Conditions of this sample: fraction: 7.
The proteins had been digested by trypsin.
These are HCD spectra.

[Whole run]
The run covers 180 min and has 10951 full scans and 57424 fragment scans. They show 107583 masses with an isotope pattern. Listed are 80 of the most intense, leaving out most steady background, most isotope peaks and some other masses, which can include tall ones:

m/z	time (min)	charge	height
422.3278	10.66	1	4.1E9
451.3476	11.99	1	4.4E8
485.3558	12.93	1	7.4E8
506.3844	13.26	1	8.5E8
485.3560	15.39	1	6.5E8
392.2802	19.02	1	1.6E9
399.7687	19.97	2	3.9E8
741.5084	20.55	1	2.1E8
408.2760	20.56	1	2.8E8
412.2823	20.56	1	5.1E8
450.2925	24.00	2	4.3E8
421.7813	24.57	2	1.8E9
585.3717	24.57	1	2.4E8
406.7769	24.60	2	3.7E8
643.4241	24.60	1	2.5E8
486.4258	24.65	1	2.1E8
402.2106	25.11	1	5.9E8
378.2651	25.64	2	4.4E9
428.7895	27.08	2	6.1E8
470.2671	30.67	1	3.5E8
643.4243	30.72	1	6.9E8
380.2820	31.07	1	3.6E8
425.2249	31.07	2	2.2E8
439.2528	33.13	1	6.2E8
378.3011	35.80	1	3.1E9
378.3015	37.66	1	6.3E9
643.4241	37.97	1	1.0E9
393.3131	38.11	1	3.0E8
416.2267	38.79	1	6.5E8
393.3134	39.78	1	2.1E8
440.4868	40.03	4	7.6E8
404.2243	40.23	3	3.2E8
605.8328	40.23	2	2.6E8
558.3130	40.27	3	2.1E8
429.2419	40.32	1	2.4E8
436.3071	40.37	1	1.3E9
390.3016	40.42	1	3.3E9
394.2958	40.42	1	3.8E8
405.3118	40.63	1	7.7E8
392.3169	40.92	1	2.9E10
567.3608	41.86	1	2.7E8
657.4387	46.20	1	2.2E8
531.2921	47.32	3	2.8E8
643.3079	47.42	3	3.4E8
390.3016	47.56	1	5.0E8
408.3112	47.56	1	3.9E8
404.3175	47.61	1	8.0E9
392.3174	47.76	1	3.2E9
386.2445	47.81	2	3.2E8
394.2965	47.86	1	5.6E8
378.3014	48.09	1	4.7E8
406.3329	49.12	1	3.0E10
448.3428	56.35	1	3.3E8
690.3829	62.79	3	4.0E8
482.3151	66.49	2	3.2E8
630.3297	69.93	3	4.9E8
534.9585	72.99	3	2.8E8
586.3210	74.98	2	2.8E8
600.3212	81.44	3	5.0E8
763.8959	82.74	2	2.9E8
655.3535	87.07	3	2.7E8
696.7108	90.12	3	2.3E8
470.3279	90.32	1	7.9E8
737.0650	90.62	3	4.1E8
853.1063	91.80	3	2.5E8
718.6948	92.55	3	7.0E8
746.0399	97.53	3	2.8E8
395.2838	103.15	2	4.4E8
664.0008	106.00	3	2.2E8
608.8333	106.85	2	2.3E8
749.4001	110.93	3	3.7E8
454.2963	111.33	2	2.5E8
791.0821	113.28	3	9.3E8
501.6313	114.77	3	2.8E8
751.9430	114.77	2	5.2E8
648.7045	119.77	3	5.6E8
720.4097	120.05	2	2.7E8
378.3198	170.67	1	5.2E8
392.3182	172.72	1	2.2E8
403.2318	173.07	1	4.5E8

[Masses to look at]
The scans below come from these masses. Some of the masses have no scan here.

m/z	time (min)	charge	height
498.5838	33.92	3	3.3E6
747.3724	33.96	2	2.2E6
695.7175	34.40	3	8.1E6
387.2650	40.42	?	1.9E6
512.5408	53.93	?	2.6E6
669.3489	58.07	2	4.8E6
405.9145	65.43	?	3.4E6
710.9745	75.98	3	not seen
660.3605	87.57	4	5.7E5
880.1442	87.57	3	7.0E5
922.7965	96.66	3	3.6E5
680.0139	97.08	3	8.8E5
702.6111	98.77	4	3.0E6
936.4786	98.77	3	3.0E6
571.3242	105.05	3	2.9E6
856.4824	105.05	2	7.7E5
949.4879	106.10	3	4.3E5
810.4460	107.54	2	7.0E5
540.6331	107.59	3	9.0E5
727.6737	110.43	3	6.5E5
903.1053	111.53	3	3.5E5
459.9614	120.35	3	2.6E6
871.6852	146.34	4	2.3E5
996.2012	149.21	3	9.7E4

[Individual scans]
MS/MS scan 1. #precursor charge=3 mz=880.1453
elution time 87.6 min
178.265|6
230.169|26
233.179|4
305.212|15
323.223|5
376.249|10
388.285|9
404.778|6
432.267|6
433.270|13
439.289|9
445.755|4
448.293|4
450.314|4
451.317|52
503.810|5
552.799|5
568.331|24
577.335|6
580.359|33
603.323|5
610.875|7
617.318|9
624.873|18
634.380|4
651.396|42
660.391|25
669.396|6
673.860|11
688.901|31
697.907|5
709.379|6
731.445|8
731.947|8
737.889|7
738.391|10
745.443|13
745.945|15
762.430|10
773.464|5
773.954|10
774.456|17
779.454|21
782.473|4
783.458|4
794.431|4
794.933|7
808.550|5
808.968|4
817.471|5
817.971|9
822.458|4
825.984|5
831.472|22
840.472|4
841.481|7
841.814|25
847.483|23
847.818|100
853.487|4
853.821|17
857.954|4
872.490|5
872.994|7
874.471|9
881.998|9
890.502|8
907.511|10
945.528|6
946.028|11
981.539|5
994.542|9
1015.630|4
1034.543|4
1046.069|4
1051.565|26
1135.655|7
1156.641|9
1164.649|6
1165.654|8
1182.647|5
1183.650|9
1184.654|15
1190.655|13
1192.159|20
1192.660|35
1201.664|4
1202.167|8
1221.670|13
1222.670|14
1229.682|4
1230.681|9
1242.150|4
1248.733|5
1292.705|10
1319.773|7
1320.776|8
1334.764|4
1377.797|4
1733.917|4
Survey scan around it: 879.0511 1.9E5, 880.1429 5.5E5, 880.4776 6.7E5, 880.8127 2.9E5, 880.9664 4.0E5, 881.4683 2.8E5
Peptide call: (+304.21)-AK(+304.21)S(+79.97)EELAGLGSQQAEK(+304.21) [0.95]
Matched peaks: 451.317 [y1], 580.359 [y2], 651.396 [y3], 779.454 [y4], 907.511 [y5], 994.542 [y6], 1051.565 [y7], 1164.649 [y8], 1221.670 [y9], 1292.705 [y10], 376.249 [b1], 808.550 [b2], 404.778 [b2 2+], 552.799 [b4 2+], 617.318 [b5 2+], 673.860 [b6 2+], 709.379 [b7 2+], 737.889 [b8 2+], 794.431 [b9 2+], 762.430 [y4-NH3], 1034.543 [y7-NH3], 439.289 [b3-H3PO4 2+], 503.810 [b4-H3PO4 2+], 1135.655 [b5-H3PO4], 568.331 [b5-H3PO4 2+], 1248.733 [b6-H3PO4], 624.873 [b6-H3PO4 2+], 1319.773 [b7-H3PO4], 660.391 [b7-H3PO4 2+], 688.901 [b8-H3PO4 2+], 745.443 [b9-H3PO4 2+], 773.954 [b10-H3PO4 2+], 817.471 [b11-H3PO4 2+], 945.528 [b13-H3PO4 2+], 847.483 [parent-H3PO4 3+], 874.471 [parent-NH3 3+], 305.212 [tag ion], 738.391 [b8 2+ iso1], 745.945 [b9-H3PO4 2+ iso1], 774.456 [b10-H3PO4 2+ iso1], 794.933 [b9 2+ iso1], 817.971 [b11-H3PO4 2+ iso1], 946.028 [b13-H3PO4 2+ iso1], 1165.654 [y8 iso1], 1222.670 [y9 iso1], 1320.776 [b7-H3PO4 iso1]

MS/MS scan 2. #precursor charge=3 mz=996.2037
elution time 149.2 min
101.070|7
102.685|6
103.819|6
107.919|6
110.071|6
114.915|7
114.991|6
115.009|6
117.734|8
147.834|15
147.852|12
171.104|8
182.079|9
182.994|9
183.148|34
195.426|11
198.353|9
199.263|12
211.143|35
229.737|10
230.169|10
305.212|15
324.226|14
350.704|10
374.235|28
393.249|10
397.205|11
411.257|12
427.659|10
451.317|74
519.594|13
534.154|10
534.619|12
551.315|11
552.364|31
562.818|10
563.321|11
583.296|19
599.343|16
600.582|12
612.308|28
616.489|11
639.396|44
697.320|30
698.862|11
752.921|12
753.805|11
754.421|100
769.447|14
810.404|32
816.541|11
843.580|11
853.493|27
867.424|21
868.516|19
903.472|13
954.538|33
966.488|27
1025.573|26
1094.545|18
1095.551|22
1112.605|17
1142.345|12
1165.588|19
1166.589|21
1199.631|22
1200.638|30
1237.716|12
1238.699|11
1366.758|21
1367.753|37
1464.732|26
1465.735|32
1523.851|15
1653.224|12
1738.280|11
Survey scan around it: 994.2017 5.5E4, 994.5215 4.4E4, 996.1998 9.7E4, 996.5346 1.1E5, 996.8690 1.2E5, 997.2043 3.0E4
Peptide call: (+304.21)-S(+79.97)PQLGVQAGLEPILSSATVDSTK(+304.21) [0.98]
Matched peaks: 451.317 [y1], 552.364 [y2], 639.396 [y3], 754.421 [y4], 853.493 [y5], 954.538 [y6], 1025.573 [y7], 1112.605 [y8], 1199.631 [y9], 697.320 [b3], 810.404 [b4], 867.424 [b5], 966.488 [b6], 1094.545 [b7], 1165.588 [b8], 1464.732 [b11], 752.921 [y12-H2O 2+], 599.343 [b3-H3PO4], 769.447 [b5-H3PO4], 868.516 [b6-H3PO4], 1237.716 [b10-H3PO4], 1366.758 [b11-H3PO4], 183.148 [int PI-CO], 211.143 [int PI], 324.226 [int PIL], 397.205 [int GLEP], 411.257 [int PILS], 101.070 [imm(Q)], 305.212 [tag ion], 1095.551 [b7 iso1], 1166.589 [b8 iso1], 1200.638 [y9 iso1], 1465.735 [b11 iso1]

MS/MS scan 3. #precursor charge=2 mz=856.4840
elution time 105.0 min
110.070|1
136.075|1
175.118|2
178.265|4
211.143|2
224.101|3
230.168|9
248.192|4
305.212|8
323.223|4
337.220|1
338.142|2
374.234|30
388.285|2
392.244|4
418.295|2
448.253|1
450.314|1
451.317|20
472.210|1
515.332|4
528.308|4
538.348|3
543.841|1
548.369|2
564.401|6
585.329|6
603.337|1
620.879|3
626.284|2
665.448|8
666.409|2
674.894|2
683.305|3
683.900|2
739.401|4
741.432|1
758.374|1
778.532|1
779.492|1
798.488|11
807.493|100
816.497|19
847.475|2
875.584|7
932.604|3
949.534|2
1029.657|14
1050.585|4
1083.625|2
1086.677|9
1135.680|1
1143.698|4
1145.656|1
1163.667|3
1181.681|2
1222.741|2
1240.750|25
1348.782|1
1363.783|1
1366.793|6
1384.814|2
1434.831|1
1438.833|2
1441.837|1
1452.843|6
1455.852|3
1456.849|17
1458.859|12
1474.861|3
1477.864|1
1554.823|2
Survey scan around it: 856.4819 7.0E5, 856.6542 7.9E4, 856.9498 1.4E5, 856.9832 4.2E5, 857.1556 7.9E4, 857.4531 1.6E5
Peptide call: (+304.21)-S(+79.97)PGGPGPLTLK(+304.21) [0.99]
Matched peaks: 451.317 [y1], 564.401 [y2], 665.448 [y3], 778.532 [y4], 875.584 [y5], 932.604 [y6], 1029.657 [y7], 515.332 [y7 2+], 1086.677 [y8], 543.841 [y8 2+], 1143.698 [y9], 1240.750 [y10], 620.879 [y10 2+], 472.210 [b1], 626.284 [b3], 683.305 [b4], 1222.741 [y10-H2O], 528.308 [b3-H3PO4], 585.329 [b4-H3PO4], 739.401 [b6-H3PO4], 949.534 [b8-H3PO4], 1050.585 [b9-H3PO4], 1163.667 [b10-H3PO4], 807.493 [parent-H3PO4 2+], 847.475 [parent-H2O 2+], 211.143 [int PL], 305.212 [tag ion]

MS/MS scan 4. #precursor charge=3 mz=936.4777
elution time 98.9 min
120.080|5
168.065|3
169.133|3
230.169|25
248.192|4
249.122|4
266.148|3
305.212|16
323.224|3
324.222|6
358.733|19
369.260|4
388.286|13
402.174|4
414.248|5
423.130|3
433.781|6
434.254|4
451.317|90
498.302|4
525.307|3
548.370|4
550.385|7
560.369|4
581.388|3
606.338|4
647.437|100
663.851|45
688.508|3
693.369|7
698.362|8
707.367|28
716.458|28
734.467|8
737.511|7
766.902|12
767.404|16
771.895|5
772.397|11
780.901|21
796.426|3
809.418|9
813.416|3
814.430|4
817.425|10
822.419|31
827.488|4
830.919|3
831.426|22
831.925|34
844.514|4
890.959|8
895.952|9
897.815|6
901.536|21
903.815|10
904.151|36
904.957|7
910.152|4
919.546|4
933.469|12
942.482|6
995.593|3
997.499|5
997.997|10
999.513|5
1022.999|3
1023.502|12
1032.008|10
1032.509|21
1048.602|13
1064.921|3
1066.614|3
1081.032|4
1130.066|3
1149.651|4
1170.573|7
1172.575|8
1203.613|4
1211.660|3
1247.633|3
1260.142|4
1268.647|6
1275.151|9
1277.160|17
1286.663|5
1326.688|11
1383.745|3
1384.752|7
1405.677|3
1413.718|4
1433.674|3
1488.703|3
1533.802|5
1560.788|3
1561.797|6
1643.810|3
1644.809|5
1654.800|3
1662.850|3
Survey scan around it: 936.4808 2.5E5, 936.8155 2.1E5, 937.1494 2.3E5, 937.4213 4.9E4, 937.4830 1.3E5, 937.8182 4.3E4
Peptide call: (+304.21)-K(+304.21)EESEDSFTFGQS(+79.97)PVK(+304.21) [0.99]
Matched peaks: 451.317 [y1], 550.385 [y2], 647.437 [y3], 324.222 [y3 2+], 814.430 [y4], 999.513 [y6], 1247.633 [y8], 737.511 [b1], 369.260 [b1 2+], 433.781 [b2 2+], 995.593 [b3], 498.302 [b3 2+], 1211.660 [b5], 606.338 [b5 2+], 1326.688 [b6], 663.851 [b6 2+], 1413.718 [b7], 707.367 [b7 2+], 1560.788 [b8], 780.901 [b8 2+], 831.426 [b9 2+], 904.957 [b10 2+], 933.469 [b11 2+], 997.499 [b12 2+], 716.458 [y4-H3PO4], 796.426 [y4-H2O], 358.733 [y4-H3PO4 2+], 844.514 [y5-H3PO4], 901.536 [y6-H3PO4], 1048.602 [y7-H3PO4], 1149.651 [y8-H3PO4], 1383.745 [y10-H3PO4], 698.362 [b7-H2O 2+], 771.895 [b8-H2O 2+], 1644.809 [b9-NH3], 822.419 [b9-H2O 2+], 895.952 [b10-H2O 2+], 1032.008 [b13-H3PO4 2+], 1130.066 [b15-H3PO4 2+], 903.815 [parent-H3PO4 3+], 249.122 [int FT], 120.080 [imm(F)], 305.212 [tag ion], 831.925 [b9 2+ iso1], 997.997 [b12 2+ iso1], 1032.509 [b13-H3PO4 2+ iso1]

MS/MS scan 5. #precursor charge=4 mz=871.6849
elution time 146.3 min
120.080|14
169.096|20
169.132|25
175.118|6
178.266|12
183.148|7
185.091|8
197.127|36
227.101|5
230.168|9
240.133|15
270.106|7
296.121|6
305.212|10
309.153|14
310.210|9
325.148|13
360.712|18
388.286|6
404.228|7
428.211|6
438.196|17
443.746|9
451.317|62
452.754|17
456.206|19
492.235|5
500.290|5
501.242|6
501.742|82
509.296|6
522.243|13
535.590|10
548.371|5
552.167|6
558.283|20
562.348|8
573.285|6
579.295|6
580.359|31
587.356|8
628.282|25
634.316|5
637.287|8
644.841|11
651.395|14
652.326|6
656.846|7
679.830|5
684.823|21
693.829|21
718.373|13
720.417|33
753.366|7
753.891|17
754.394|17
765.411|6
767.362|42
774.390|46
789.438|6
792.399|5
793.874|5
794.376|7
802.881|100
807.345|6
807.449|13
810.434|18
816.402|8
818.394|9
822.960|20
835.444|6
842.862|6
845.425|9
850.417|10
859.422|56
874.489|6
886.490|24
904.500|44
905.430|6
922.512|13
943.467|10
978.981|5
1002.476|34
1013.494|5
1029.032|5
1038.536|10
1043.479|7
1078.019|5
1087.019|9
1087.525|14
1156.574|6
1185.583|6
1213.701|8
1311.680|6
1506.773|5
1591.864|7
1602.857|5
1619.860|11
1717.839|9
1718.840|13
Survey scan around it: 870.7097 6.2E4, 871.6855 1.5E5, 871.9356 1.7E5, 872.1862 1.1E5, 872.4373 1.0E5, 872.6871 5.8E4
Peptide call: (+304.21)-RGSGS(+79.97)VDETLFALPAASEPVIPSS(+79.97)AEK(+304.21) [0.60]; (+304.21)-RGS(+79.97)GSVDETLFALPAASEPVIPSS(+79.97)AEK(+304.21) [0.35]
The fragments leave the site open.
Matched peaks under the best match: 451.317 [y1], 580.359 [y2], 651.395 [y3], 818.394 [y4], 905.430 [y5], 1002.476 [y6], 501.742 [y6 2+], 558.283 [y7 2+], 1311.680 [y9], 1043.479 [b7], 522.243 [b7 2+], 637.287 [b9 2+], 693.829 [b10 2+], 767.362 [b11 2+], 802.881 [b12 2+], 1717.839 [b13], 859.422 [b13 2+], 943.467 [b15 2+], 978.981 [b16 2+], 1087.019 [b18 2+], 562.348 [y2-H2O], 720.417 [y4-H3PO4], 360.712 [y4-H3PO4 2+], 807.449 [y5-H3PO4], 404.228 [y5-H3PO4 2+], 904.500 [y6-H3PO4], 452.754 [y6-H3PO4 2+], 509.296 [y7-H3PO4 2+], 1213.701 [y9-H3PO4], 587.356 [b3-H2O], 628.282 [b9-H2O 2+], 644.841 [b10-H3PO4 2+], 684.823 [b10-H2O 2+], 718.373 [b11-H3PO4 2+], 1506.773 [b12-H3PO4], 753.891 [b12-H3PO4 2+], 793.874 [b12-H2O 2+], 1619.860 [b13-H3PO4], 810.434 [b13-H3PO4 2+], 850.417 [b13-H2O 2+], 1013.494 [b17-H2O 2+], 1078.019 [b18-H2O 2+], 169.096 [int PA], 169.132 [int PV-CO], 185.091 [int PS], 197.127 [int PV], 227.101 [int EP], 240.133 [int PAA], 310.210 [int PVI], 456.206 [int PAASE], 552.167 [int PSS(+79.97)AE], 120.080 [imm(F)], 305.212 [tag ion], 754.394 [b12-H3PO4 2+ iso1], 794.376 [b12-H2O 2+ iso1], 1087.525 [b18 2+ iso1], 1718.840 [b13 iso1]

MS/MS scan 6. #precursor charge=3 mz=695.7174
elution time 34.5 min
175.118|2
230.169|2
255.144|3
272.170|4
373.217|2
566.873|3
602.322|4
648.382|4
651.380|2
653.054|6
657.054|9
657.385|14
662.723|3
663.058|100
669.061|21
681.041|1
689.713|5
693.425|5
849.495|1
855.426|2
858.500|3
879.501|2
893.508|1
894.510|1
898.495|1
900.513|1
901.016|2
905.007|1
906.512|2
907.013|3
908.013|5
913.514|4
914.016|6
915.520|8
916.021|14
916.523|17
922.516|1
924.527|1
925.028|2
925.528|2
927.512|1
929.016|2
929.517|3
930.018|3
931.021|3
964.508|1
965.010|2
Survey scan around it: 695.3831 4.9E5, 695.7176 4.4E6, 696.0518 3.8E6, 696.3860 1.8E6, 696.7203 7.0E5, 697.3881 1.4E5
Peptide call: (+304.21)-K(+304.21)APARPSS(+79.97)ASATPR [0.55]; (+304.21)-K(+304.21)APARPS(+79.97)SASATPR [0.30]
The fragments leave the site open.
Matched peaks under the best match: 175.118 [y1], 272.170 [y2], 373.217 [y3], 602.322 [y6], 566.873 [b5 2+], 255.144 [y2-NH3], 855.426 [y9-H3PO4], 693.425 [b8-H3PO4 2+], 858.500 [b12-H3PO4 2+], 663.058 [parent-H3PO4 3+], 689.713 [parent-H2O 3+]

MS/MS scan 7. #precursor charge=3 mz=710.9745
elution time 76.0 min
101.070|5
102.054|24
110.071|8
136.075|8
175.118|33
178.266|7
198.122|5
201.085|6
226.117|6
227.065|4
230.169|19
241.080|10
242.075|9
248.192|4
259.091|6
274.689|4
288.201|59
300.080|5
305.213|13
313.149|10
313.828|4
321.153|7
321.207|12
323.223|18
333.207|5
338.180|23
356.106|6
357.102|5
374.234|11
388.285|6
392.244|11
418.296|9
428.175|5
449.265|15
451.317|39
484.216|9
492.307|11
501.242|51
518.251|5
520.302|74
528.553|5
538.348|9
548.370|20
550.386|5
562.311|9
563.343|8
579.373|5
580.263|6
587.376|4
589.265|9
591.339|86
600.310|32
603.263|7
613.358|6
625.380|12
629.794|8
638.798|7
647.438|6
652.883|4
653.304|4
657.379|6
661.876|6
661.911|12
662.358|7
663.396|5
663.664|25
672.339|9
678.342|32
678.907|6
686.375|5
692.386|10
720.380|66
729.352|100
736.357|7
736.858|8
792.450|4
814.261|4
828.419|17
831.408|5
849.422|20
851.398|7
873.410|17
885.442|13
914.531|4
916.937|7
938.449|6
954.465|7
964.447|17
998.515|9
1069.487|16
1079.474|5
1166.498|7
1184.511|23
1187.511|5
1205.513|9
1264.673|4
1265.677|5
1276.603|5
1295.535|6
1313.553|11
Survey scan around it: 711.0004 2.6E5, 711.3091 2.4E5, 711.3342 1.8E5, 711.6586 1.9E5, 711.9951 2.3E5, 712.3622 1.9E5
Peptide call: (+304.21)-SGAAEEDDS(+79.97)GVEVYYR [0.99]
Matched peaks: 175.118 [y1], 338.180 [y2], 501.242 [y3], 600.310 [y4], 729.352 [y5], 828.419 [y6], 885.442 [y7], 392.244 [b1], 449.265 [b2], 520.302 [b3], 591.339 [b4], 720.380 [b5], 849.422 [b6], 964.447 [b7], 1079.474 [b8], 321.153 [y2-NH3], 484.216 [y3-NH3], 954.465 [y8-H3PO4], 1069.487 [y9-H3PO4], 1184.511 [y10-H3PO4], 1313.553 [y11-H3PO4], 831.408 [b6-H2O], 1205.513 [b10-H3PO4], 492.307 [a3], 563.343 [a4], 692.386 [a5], 201.085 [int AE], 241.080 [int EE-H2O], 259.091 [int EE], 102.054 [imm(E)], 136.075 [imm(Y)], 305.213 [tag ion]

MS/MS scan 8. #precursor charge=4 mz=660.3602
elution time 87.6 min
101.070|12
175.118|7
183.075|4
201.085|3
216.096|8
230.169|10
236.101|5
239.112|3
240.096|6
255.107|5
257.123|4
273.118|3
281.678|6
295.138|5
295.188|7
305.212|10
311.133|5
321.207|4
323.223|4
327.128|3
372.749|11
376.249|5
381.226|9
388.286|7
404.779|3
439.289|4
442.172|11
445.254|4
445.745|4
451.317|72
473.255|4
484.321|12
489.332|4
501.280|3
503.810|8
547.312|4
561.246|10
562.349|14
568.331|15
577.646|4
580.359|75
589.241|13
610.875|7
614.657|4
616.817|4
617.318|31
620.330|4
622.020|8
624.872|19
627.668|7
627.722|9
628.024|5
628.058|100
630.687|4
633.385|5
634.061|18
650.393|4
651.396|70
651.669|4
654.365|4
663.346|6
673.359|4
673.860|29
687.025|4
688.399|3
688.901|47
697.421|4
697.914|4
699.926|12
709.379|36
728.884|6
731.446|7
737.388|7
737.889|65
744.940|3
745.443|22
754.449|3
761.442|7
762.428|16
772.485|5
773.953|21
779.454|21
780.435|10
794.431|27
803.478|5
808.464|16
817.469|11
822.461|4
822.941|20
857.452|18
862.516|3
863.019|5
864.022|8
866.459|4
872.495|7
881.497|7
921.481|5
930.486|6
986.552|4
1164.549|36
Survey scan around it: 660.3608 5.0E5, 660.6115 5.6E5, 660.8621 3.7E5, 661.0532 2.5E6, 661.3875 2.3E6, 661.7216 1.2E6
Same neutral mass as scan 1, in a different charge state and at about the same time. The peaks in common include that scan's b6 2+, b7 2+, b8 2+, b9 2+, y1, y2, y3 and y4.
Peptide call: (+304.21)-AK(+304.21)S(+79.97)EELAGLGSQQAEK(+304.21) [0.98]
Matched peaks: 451.317 [y1], 580.359 [y2], 651.396 [y3], 779.454 [y4], 376.249 [b1], 404.779 [b2 2+], 617.318 [b5 2+], 673.860 [b6 2+], 709.379 [b7 2+], 737.889 [b8 2+], 794.431 [b9 2+], 822.941 [b10 2+], 866.459 [b11 2+], 930.486 [b12 2+], 562.349 [y2-H2O], 281.678 [y2-H2O 2+], 633.385 [y3-H2O], 761.442 [y4-H2O], 762.428 [y4-NH3], 381.226 [y4-H2O 2+], 445.254 [y5-H2O 2+], 445.745 [y5-NH3 2+], 439.289 [b3-H3PO4 2+], 503.810 [b4-H3PO4 2+], 568.331 [b5-H3PO4 2+], 624.872 [b6-H3PO4 2+], 688.901 [b8-H3PO4 2+], 728.884 [b8-H2O 2+], 745.443 [b9-H3PO4 2+], 773.953 [b10-H3PO4 2+], 817.469 [b11-H3PO4 2+], 857.452 [b11-H2O 2+], 881.497 [b12-H3PO4 2+], 921.481 [b12-H2O 2+], 183.075 [int AE-H2O], 201.085 [int AE], 216.096 [int SQ], 255.107 [int GSQ-H2O], 257.123 [int QQ], 273.118 [int GSQ], 101.070 [imm(Q)], 305.212 [tag ion]

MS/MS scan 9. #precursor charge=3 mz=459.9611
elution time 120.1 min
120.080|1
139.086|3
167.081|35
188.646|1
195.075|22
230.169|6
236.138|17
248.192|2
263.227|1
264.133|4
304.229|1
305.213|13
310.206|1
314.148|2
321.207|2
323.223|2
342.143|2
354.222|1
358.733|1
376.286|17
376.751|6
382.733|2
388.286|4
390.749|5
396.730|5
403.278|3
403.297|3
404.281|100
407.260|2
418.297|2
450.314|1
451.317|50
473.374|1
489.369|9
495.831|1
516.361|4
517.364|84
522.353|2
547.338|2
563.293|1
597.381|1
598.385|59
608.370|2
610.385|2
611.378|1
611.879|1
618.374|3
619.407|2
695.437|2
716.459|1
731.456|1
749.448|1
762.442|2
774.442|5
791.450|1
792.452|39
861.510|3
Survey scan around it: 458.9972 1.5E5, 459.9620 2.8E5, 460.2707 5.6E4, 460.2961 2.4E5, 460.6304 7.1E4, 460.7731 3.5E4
Peptide call: (+304.21)-VIPS(-18.01)PFK(+304.21) [0.90]
Matched peaks: 451.317 [y1], 598.385 [y2], 695.437 [y3], 382.733 [y4 2+], 861.510 [y5], 404.281 [b1], 517.364 [b2], 376.286 [a1], 489.369 [a2], 139.086 [int PS(-18.01)-CO], 167.081 [int PS(-18.01)], 264.133 [int PS(-18.01)P], 314.148 [int S(-18.01)PF], 120.080 [imm(F)], 305.213 [tag ion]

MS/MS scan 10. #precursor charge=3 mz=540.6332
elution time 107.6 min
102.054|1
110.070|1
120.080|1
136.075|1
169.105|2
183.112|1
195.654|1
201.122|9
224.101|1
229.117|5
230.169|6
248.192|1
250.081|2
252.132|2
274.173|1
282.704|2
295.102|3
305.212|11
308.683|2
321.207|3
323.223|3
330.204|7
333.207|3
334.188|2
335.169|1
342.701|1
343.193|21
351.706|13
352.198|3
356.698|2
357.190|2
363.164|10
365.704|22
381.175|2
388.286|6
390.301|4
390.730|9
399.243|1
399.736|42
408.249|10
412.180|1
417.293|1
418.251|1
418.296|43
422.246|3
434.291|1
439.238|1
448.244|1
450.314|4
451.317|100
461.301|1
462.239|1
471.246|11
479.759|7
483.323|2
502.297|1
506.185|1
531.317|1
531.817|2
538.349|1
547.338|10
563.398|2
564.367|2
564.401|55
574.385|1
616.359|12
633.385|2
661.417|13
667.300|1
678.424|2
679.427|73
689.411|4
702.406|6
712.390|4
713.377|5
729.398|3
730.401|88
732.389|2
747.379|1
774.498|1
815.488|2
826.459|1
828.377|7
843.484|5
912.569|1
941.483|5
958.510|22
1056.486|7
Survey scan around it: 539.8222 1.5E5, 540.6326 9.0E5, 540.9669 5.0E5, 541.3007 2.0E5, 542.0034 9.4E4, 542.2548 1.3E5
Peptide call: (+304.21)-LES(+79.97)NIDLK(+304.21) [0.99]
Matched peaks: 451.317 [y1], 564.401 [y2], 282.704 [y2 2+], 679.427 [y3], 418.296 [b1], 547.338 [b2], 828.377 [b4], 1056.486 [b6], 434.291 [y1-NH3], 661.417 [y3-H2O], 774.498 [y4-H2O], 616.359 [b3-H3PO4], 730.401 [b4-H3PO4], 843.484 [b5-H3PO4], 958.510 [b6-H3PO4], 390.301 [a1], 201.122 [int ID-CO], 229.117 [int ID], 102.054 [imm(E)], 305.212 [tag ion]

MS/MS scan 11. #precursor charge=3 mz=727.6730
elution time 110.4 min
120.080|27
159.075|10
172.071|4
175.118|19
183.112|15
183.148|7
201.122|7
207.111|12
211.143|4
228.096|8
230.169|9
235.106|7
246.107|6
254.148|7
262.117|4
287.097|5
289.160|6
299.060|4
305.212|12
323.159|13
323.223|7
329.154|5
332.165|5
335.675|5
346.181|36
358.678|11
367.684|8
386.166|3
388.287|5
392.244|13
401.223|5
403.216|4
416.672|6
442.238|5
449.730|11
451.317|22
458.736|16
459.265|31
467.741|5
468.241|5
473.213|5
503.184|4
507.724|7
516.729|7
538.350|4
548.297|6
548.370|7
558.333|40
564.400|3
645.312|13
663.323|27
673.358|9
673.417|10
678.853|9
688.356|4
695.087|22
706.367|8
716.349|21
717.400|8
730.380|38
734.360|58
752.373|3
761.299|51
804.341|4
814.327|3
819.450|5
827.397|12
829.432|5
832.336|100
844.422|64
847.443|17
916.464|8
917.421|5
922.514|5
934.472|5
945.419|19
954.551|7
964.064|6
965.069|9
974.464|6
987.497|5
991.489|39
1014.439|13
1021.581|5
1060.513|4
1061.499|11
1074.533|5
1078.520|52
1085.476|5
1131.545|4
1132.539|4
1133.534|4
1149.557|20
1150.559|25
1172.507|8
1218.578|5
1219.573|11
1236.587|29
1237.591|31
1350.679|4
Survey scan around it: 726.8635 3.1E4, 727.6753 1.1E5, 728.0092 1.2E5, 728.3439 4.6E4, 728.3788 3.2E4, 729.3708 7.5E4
Peptide call: (+304.21)-SS(+79.97)SDALSASFNGDVLGNR [0.60]; (+304.21)-SSS(+79.97)DALSASFNGDVLGNR [0.35]
The fragments leave the site open.
Matched peaks under the best match: 175.118 [y1], 289.160 [y2], 346.181 [y3], 459.265 [y4], 558.333 [y5], 673.358 [y6], 730.380 [y7], 844.422 [y8], 991.489 [y9], 1078.520 [y10], 1149.557 [y11], 1236.587 [y12], 392.244 [b1], 761.299 [b4], 832.336 [b5], 945.419 [b6], 329.154 [y3-NH3], 442.238 [y4-NH3], 827.397 [y8-NH3], 974.464 [y9-NH3], 1060.513 [y10-H2O], 1061.499 [y10-NH3], 1131.545 [y11-H2O], 1132.539 [y11-NH3], 1218.578 [y12-H2O], 1219.573 [y12-NH3], 548.297 [b3-H3PO4], 663.323 [b4-H3PO4], 734.360 [b5-H3PO4], 814.327 [b5-H2O], 847.443 [b6-H3PO4], 934.472 [b7-H3PO4], 1014.439 [b7-H2O], 1085.476 [b8-H2O], 1172.507 [b9-H2O], 804.341 [a5], 917.421 [a6], 159.075 [int SA], 172.071 [int NG], 183.112 [int LS-H2O], 201.122 [int LS], 207.111 [int SF-CO], 228.096 [int SAS-H2O], 235.106 [int SF], 246.107 [int SAS], 262.117 [int FN], 287.097 [int NGD], 386.166 [int NGDV], 120.080 [imm(F)], 305.212 [tag ion], 1133.534 [y11-NH3 iso1], 1150.559 [y11 iso1], 1237.591 [y12 iso1]

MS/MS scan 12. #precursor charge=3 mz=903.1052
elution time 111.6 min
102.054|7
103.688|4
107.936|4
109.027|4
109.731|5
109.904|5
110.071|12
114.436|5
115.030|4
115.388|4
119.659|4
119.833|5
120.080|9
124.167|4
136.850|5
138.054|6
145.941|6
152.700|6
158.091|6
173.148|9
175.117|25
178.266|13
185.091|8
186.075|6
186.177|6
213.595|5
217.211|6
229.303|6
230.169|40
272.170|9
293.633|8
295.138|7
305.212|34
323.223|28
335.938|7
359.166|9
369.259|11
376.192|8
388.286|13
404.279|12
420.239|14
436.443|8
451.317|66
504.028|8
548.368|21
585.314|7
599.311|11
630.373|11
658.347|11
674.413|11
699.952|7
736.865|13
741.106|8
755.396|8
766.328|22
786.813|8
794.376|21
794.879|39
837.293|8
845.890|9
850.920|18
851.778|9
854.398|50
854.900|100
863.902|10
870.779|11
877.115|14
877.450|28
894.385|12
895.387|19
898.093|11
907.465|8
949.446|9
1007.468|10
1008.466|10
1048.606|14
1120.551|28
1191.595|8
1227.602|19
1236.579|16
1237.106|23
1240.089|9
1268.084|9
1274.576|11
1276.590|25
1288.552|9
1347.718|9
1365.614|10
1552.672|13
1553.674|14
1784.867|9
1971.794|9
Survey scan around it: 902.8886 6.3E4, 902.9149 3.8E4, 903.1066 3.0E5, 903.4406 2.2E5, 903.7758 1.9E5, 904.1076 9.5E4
Peptide call: (+304.21)-K(+304.21)SY(+79.97)EFEDLLQSSSENSR [0.98]
Matched peaks: 175.117 [y1], 376.192 [y3], 766.328 [y7], 894.385 [y8], 1007.468 [y9], 1120.551 [y10], 369.259 [b1 2+], 736.865 [b6 2+], 794.376 [b7 2+], 850.920 [b8 2+], 907.465 [b9 2+], 158.091 [y1-NH3], 359.166 [y3-NH3], 102.054 [imm(E)], 120.080 [imm(F)], 305.212 [tag ion], 794.879 [b7 2+ iso1], 1008.466 [y9 iso1]

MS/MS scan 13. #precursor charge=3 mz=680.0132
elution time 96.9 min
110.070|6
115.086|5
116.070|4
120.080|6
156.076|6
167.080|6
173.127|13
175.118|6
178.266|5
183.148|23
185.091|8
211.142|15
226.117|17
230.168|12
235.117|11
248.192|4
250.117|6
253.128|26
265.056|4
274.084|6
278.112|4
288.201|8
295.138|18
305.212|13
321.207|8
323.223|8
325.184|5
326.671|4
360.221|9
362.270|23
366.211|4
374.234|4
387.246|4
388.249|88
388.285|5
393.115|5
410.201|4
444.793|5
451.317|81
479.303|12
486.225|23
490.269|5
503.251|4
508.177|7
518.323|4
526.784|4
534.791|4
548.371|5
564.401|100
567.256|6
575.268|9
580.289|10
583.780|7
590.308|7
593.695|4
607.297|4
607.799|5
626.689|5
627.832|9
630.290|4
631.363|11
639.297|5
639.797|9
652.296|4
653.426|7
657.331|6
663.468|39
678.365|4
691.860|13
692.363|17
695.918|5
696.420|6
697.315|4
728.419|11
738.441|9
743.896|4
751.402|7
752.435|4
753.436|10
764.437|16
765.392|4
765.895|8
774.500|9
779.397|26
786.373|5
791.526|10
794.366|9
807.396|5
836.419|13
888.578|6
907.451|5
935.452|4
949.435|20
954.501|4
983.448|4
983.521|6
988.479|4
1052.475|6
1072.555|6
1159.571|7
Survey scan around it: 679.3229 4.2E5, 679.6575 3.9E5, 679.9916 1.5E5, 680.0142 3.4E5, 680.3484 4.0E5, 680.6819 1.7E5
Peptide call: (+304.21)-T(+79.97)PPVGM(+15.99)S(+79.97)PQVLK(+304.21) [0.99]
Matched peaks: 451.317 [y1], 564.401 [y2], 663.468 [y3], 791.526 [y4], 888.578 [y5], 444.793 [y5 2+], 486.225 [b1], 779.397 [b4], 836.419 [b5], 983.448 [b6], 774.500 [y4-NH3], 479.303 [y6-H3PO4 2+], 738.441 [b5-H3PO4], 1052.475 [b7-H3PO4], 751.402 [a4], 325.184 [int PQV], 393.115 [int S(+79.97)PQ], 305.212 [tag ion]

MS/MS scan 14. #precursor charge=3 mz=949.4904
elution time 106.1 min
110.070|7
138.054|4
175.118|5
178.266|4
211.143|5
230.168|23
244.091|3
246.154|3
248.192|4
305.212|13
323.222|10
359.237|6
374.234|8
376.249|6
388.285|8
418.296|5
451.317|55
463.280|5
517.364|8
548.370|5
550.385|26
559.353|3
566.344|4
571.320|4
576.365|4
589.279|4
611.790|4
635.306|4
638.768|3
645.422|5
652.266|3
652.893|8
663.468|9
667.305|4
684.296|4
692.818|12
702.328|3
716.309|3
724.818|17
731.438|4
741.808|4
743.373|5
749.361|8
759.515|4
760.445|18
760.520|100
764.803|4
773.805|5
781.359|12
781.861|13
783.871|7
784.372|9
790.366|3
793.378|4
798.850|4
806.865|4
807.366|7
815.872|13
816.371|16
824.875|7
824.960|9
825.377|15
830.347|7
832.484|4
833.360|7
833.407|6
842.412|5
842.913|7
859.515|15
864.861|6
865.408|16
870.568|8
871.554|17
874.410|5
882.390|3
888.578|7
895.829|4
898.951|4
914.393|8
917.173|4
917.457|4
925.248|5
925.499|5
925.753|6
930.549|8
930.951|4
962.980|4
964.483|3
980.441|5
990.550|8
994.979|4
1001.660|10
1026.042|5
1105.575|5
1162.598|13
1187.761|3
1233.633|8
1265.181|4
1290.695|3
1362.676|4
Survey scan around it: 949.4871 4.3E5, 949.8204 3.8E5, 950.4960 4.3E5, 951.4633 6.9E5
Peptide call: (+304.21)-S(+79.97)TSSAM(+15.99)GGSHQDLSVIQPIVK(+304.21) [0.55]; (+304.21)-STS(+79.97)SAM(+15.99)GGSHQDLSVIQPIVK(+304.21) [0.15]; (+304.21)-STSS(+79.97)AM(+15.99)GGSHQDLSVIQPIVK(+304.21) [0.10]; (+304.21)-STSSAM(+15.99)GGS(+79.97)HQDLSVIQPIVK(+304.21) [0.05]
The fragments leave the site open.
Matched peaks under the best match: 451.317 [y1], 550.385 [y2], 663.468 [y3], 760.520 [y4], 888.578 [y5], 1001.660 [y6], 1187.761 [y8], 652.266 [b10 2+], 773.805 [b12 2+], 830.347 [b13 2+], 871.554 [y5-NH3], 832.484 [y12-NH3 2+], 667.305 [b11-H3PO4 2+], 724.818 [b12-H3PO4 2+], 764.803 [b12-H2O 2+], 781.359 [b13-H3PO4 2+], 824.875 [b14-H3PO4 2+], 864.861 [b14-H2O 2+], 874.410 [b15-H3PO4 2+], 914.393 [b15-H2O 2+], 930.951 [b16-H3PO4 2+], 994.979 [b17-H3PO4 2+], 110.070 [imm(H)], 305.212 [tag ion], 781.861 [b13-H3PO4 2+ iso1]

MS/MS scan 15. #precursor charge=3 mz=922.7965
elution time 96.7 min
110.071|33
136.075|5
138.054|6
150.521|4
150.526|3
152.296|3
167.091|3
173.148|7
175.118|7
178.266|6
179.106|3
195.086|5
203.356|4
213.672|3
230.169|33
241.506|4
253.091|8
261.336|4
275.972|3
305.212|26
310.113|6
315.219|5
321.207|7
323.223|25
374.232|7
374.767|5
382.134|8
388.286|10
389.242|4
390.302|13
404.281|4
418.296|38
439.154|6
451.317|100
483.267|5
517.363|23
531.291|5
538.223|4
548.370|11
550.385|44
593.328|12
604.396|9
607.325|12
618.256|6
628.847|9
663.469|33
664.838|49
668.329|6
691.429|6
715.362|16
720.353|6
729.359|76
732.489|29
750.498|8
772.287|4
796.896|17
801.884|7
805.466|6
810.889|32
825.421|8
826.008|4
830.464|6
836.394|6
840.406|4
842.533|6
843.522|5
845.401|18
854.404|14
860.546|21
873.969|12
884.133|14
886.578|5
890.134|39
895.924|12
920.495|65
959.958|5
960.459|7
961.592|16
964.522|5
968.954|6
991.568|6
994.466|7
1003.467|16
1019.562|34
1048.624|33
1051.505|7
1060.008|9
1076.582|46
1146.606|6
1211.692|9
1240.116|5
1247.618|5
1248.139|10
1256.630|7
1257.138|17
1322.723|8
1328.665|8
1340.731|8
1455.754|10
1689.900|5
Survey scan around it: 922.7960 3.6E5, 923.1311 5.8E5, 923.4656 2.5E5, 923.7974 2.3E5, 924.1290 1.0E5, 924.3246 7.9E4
Peptide call: (+304.21)-IVSSNDVGHDEYSTQS(+79.97)LVK(+304.21) [0.90]; (+304.21)-IVSSNDVGHDEYST(+79.97)QSLVK(+304.21) [0.10]
The fragments leave the site open.
Matched peaks under the best match: 451.317 [y1], 550.385 [y2], 663.469 [y3], 830.464 [y4], 1146.606 [y7], 418.296 [b1], 517.363 [b2], 604.396 [b3], 691.429 [b4], 805.466 [b5], 920.495 [b6], 1019.562 [b7], 1076.582 [b8], 607.325 [b9 2+], 1328.665 [b10], 664.838 [b10 2+], 729.359 [b11 2+], 810.889 [b12 2+], 854.404 [b13 2+], 968.954 [b15 2+], 732.489 [y4-H3PO4], 860.546 [y5-H3PO4], 961.592 [y6-H3PO4], 1048.624 [y7-H3PO4], 1211.692 [y8-H3PO4], 1340.731 [y9-H3PO4], 1455.754 [y10-H3PO4], 825.421 [y12-H3PO4 2+], 720.353 [b11-H2O 2+], 801.884 [b12-H2O 2+], 845.401 [b13-H2O 2+], 895.924 [b14-H2O 2+], 959.958 [b15-H2O 2+], 1003.467 [b16-H3PO4 2+], 1060.008 [b17-H3PO4 2+], 390.302 [a1], 991.568 [a7], 890.134 [parent-H3PO4 3+], 167.091 [int GH-CO], 195.086 [int GH], 253.091 [int HD], 310.113 [int GHD], 382.134 [int HDE], 439.154 [int GHDE], 110.071 [imm(H)], 136.075 [imm(Y)], 305.212 [tag ion], 960.459 [b15-H2O 2+ iso1]

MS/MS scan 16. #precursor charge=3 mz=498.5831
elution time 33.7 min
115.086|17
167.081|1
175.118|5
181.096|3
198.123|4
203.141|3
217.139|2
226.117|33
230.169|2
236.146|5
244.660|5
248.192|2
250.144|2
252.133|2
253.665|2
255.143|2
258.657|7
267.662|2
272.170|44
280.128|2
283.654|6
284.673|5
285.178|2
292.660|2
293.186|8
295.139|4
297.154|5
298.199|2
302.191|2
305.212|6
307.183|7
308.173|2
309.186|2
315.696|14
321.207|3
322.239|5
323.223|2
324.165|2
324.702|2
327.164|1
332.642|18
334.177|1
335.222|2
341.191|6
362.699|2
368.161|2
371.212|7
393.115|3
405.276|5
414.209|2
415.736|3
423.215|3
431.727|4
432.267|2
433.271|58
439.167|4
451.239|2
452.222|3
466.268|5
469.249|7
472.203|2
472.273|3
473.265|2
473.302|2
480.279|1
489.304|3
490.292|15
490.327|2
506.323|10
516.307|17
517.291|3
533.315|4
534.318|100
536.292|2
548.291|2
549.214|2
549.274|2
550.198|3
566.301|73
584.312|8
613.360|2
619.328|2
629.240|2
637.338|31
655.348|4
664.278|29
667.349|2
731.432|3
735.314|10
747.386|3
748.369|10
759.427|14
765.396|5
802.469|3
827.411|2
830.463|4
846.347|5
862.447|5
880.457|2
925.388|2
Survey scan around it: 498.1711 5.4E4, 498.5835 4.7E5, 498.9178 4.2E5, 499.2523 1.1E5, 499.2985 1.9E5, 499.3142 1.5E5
Peptide call: (+304.21)-QTPQAPQS(+79.97)PR [0.99]
Matched peaks: 175.118 [y1], 272.170 [y2], 439.167 [y3], 664.278 [y5], 332.642 [y5 2+], 735.314 [y6], 368.161 [y6 2+], 433.271 [b1], 534.318 [b2], 759.427 [b4], 830.463 [b5], 255.143 [y2-NH3], 341.191 [y3-H3PO4], 469.249 [y4-H3PO4], 549.214 [y4-H2O], 550.198 [y4-NH3], 566.301 [y5-H3PO4], 283.654 [y5-H3PO4 2+], 637.338 [y6-H3PO4], 765.396 [y7-H3PO4], 846.347 [y7-NH3], 862.447 [y8-H3PO4], 431.727 [y8-H3PO4 2+], 472.203 [y8-NH3 2+], 516.307 [b2-H2O], 517.291 [b2-NH3], 613.360 [b3-H2O], 405.276 [a1], 506.323 [a2], 731.432 [a4], 802.469 [a5], 198.123 [int PQ-CO], 226.117 [int PQ], 297.154 [int PQA], 327.164 [int TPQ], 393.115 [int PQS(+79.97)], 305.212 [tag ion]

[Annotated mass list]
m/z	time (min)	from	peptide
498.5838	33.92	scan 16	(+304.21)-QTPQAPQS(+79.97)PR
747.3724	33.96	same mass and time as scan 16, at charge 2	(+304.21)-QTPQAPQS(+79.97)PR
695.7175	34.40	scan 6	(+304.21)-K(+304.21)APARPSS(+79.97)ASATPR (site uncertain)
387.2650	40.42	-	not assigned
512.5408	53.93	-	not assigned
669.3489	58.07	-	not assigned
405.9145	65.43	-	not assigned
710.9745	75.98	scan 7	(+304.21)-SGAAEEDDS(+79.97)GVEVYYR
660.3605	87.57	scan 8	(+304.21)-AK(+304.21)S(+79.97)EELAGLGSQQAEK(+304.21)
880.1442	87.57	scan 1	(+304.21)-AK(+304.21)S(+79.97)EELAGLGSQQAEK(+304.21)
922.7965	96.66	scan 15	(+304.21)-IVSSNDVGHDEYSTQS(+79.97)LVK(+304.21) (site uncertain)
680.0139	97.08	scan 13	(+304.21)-T(+79.97)PPVGM(+15.99)S(+79.97)PQVLK(+304.21)
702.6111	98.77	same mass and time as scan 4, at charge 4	(+304.21)-K(+304.21)EESEDSFTFGQS(+79.97)PVK(+304.21)
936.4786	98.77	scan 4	(+304.21)-K(+304.21)EESEDSFTFGQS(+79.97)PVK(+304.21)
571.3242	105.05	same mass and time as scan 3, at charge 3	(+304.21)-S(+79.97)PGGPGPLTLK(+304.21)
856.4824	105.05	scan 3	(+304.21)-S(+79.97)PGGPGPLTLK(+304.21)
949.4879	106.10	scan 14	(+304.21)-S(+79.97)TSSAM(+15.99)GGSHQDLSVIQPIVK(+304.21) (site uncertain)
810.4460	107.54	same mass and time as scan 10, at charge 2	(+304.21)-LES(+79.97)NIDLK(+304.21)
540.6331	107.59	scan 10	(+304.21)-LES(+79.97)NIDLK(+304.21)
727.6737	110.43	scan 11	(+304.21)-SS(+79.97)SDALSASFNGDVLGNR (site uncertain)
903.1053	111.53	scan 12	(+304.21)-K(+304.21)SY(+79.97)EFEDLLQSSSENSR
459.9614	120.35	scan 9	(+304.21)-VIPS(-18.01)PFK(+304.21)
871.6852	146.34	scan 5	(+304.21)-RGSGS(+79.97)VDETLFALPAASEPVIPSS(+79.97)AEK(+304.21) (site uncertain)
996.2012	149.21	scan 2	(+304.21)-S(+79.97)PQLGVQAGLEPILSSATVDSTK(+304.21)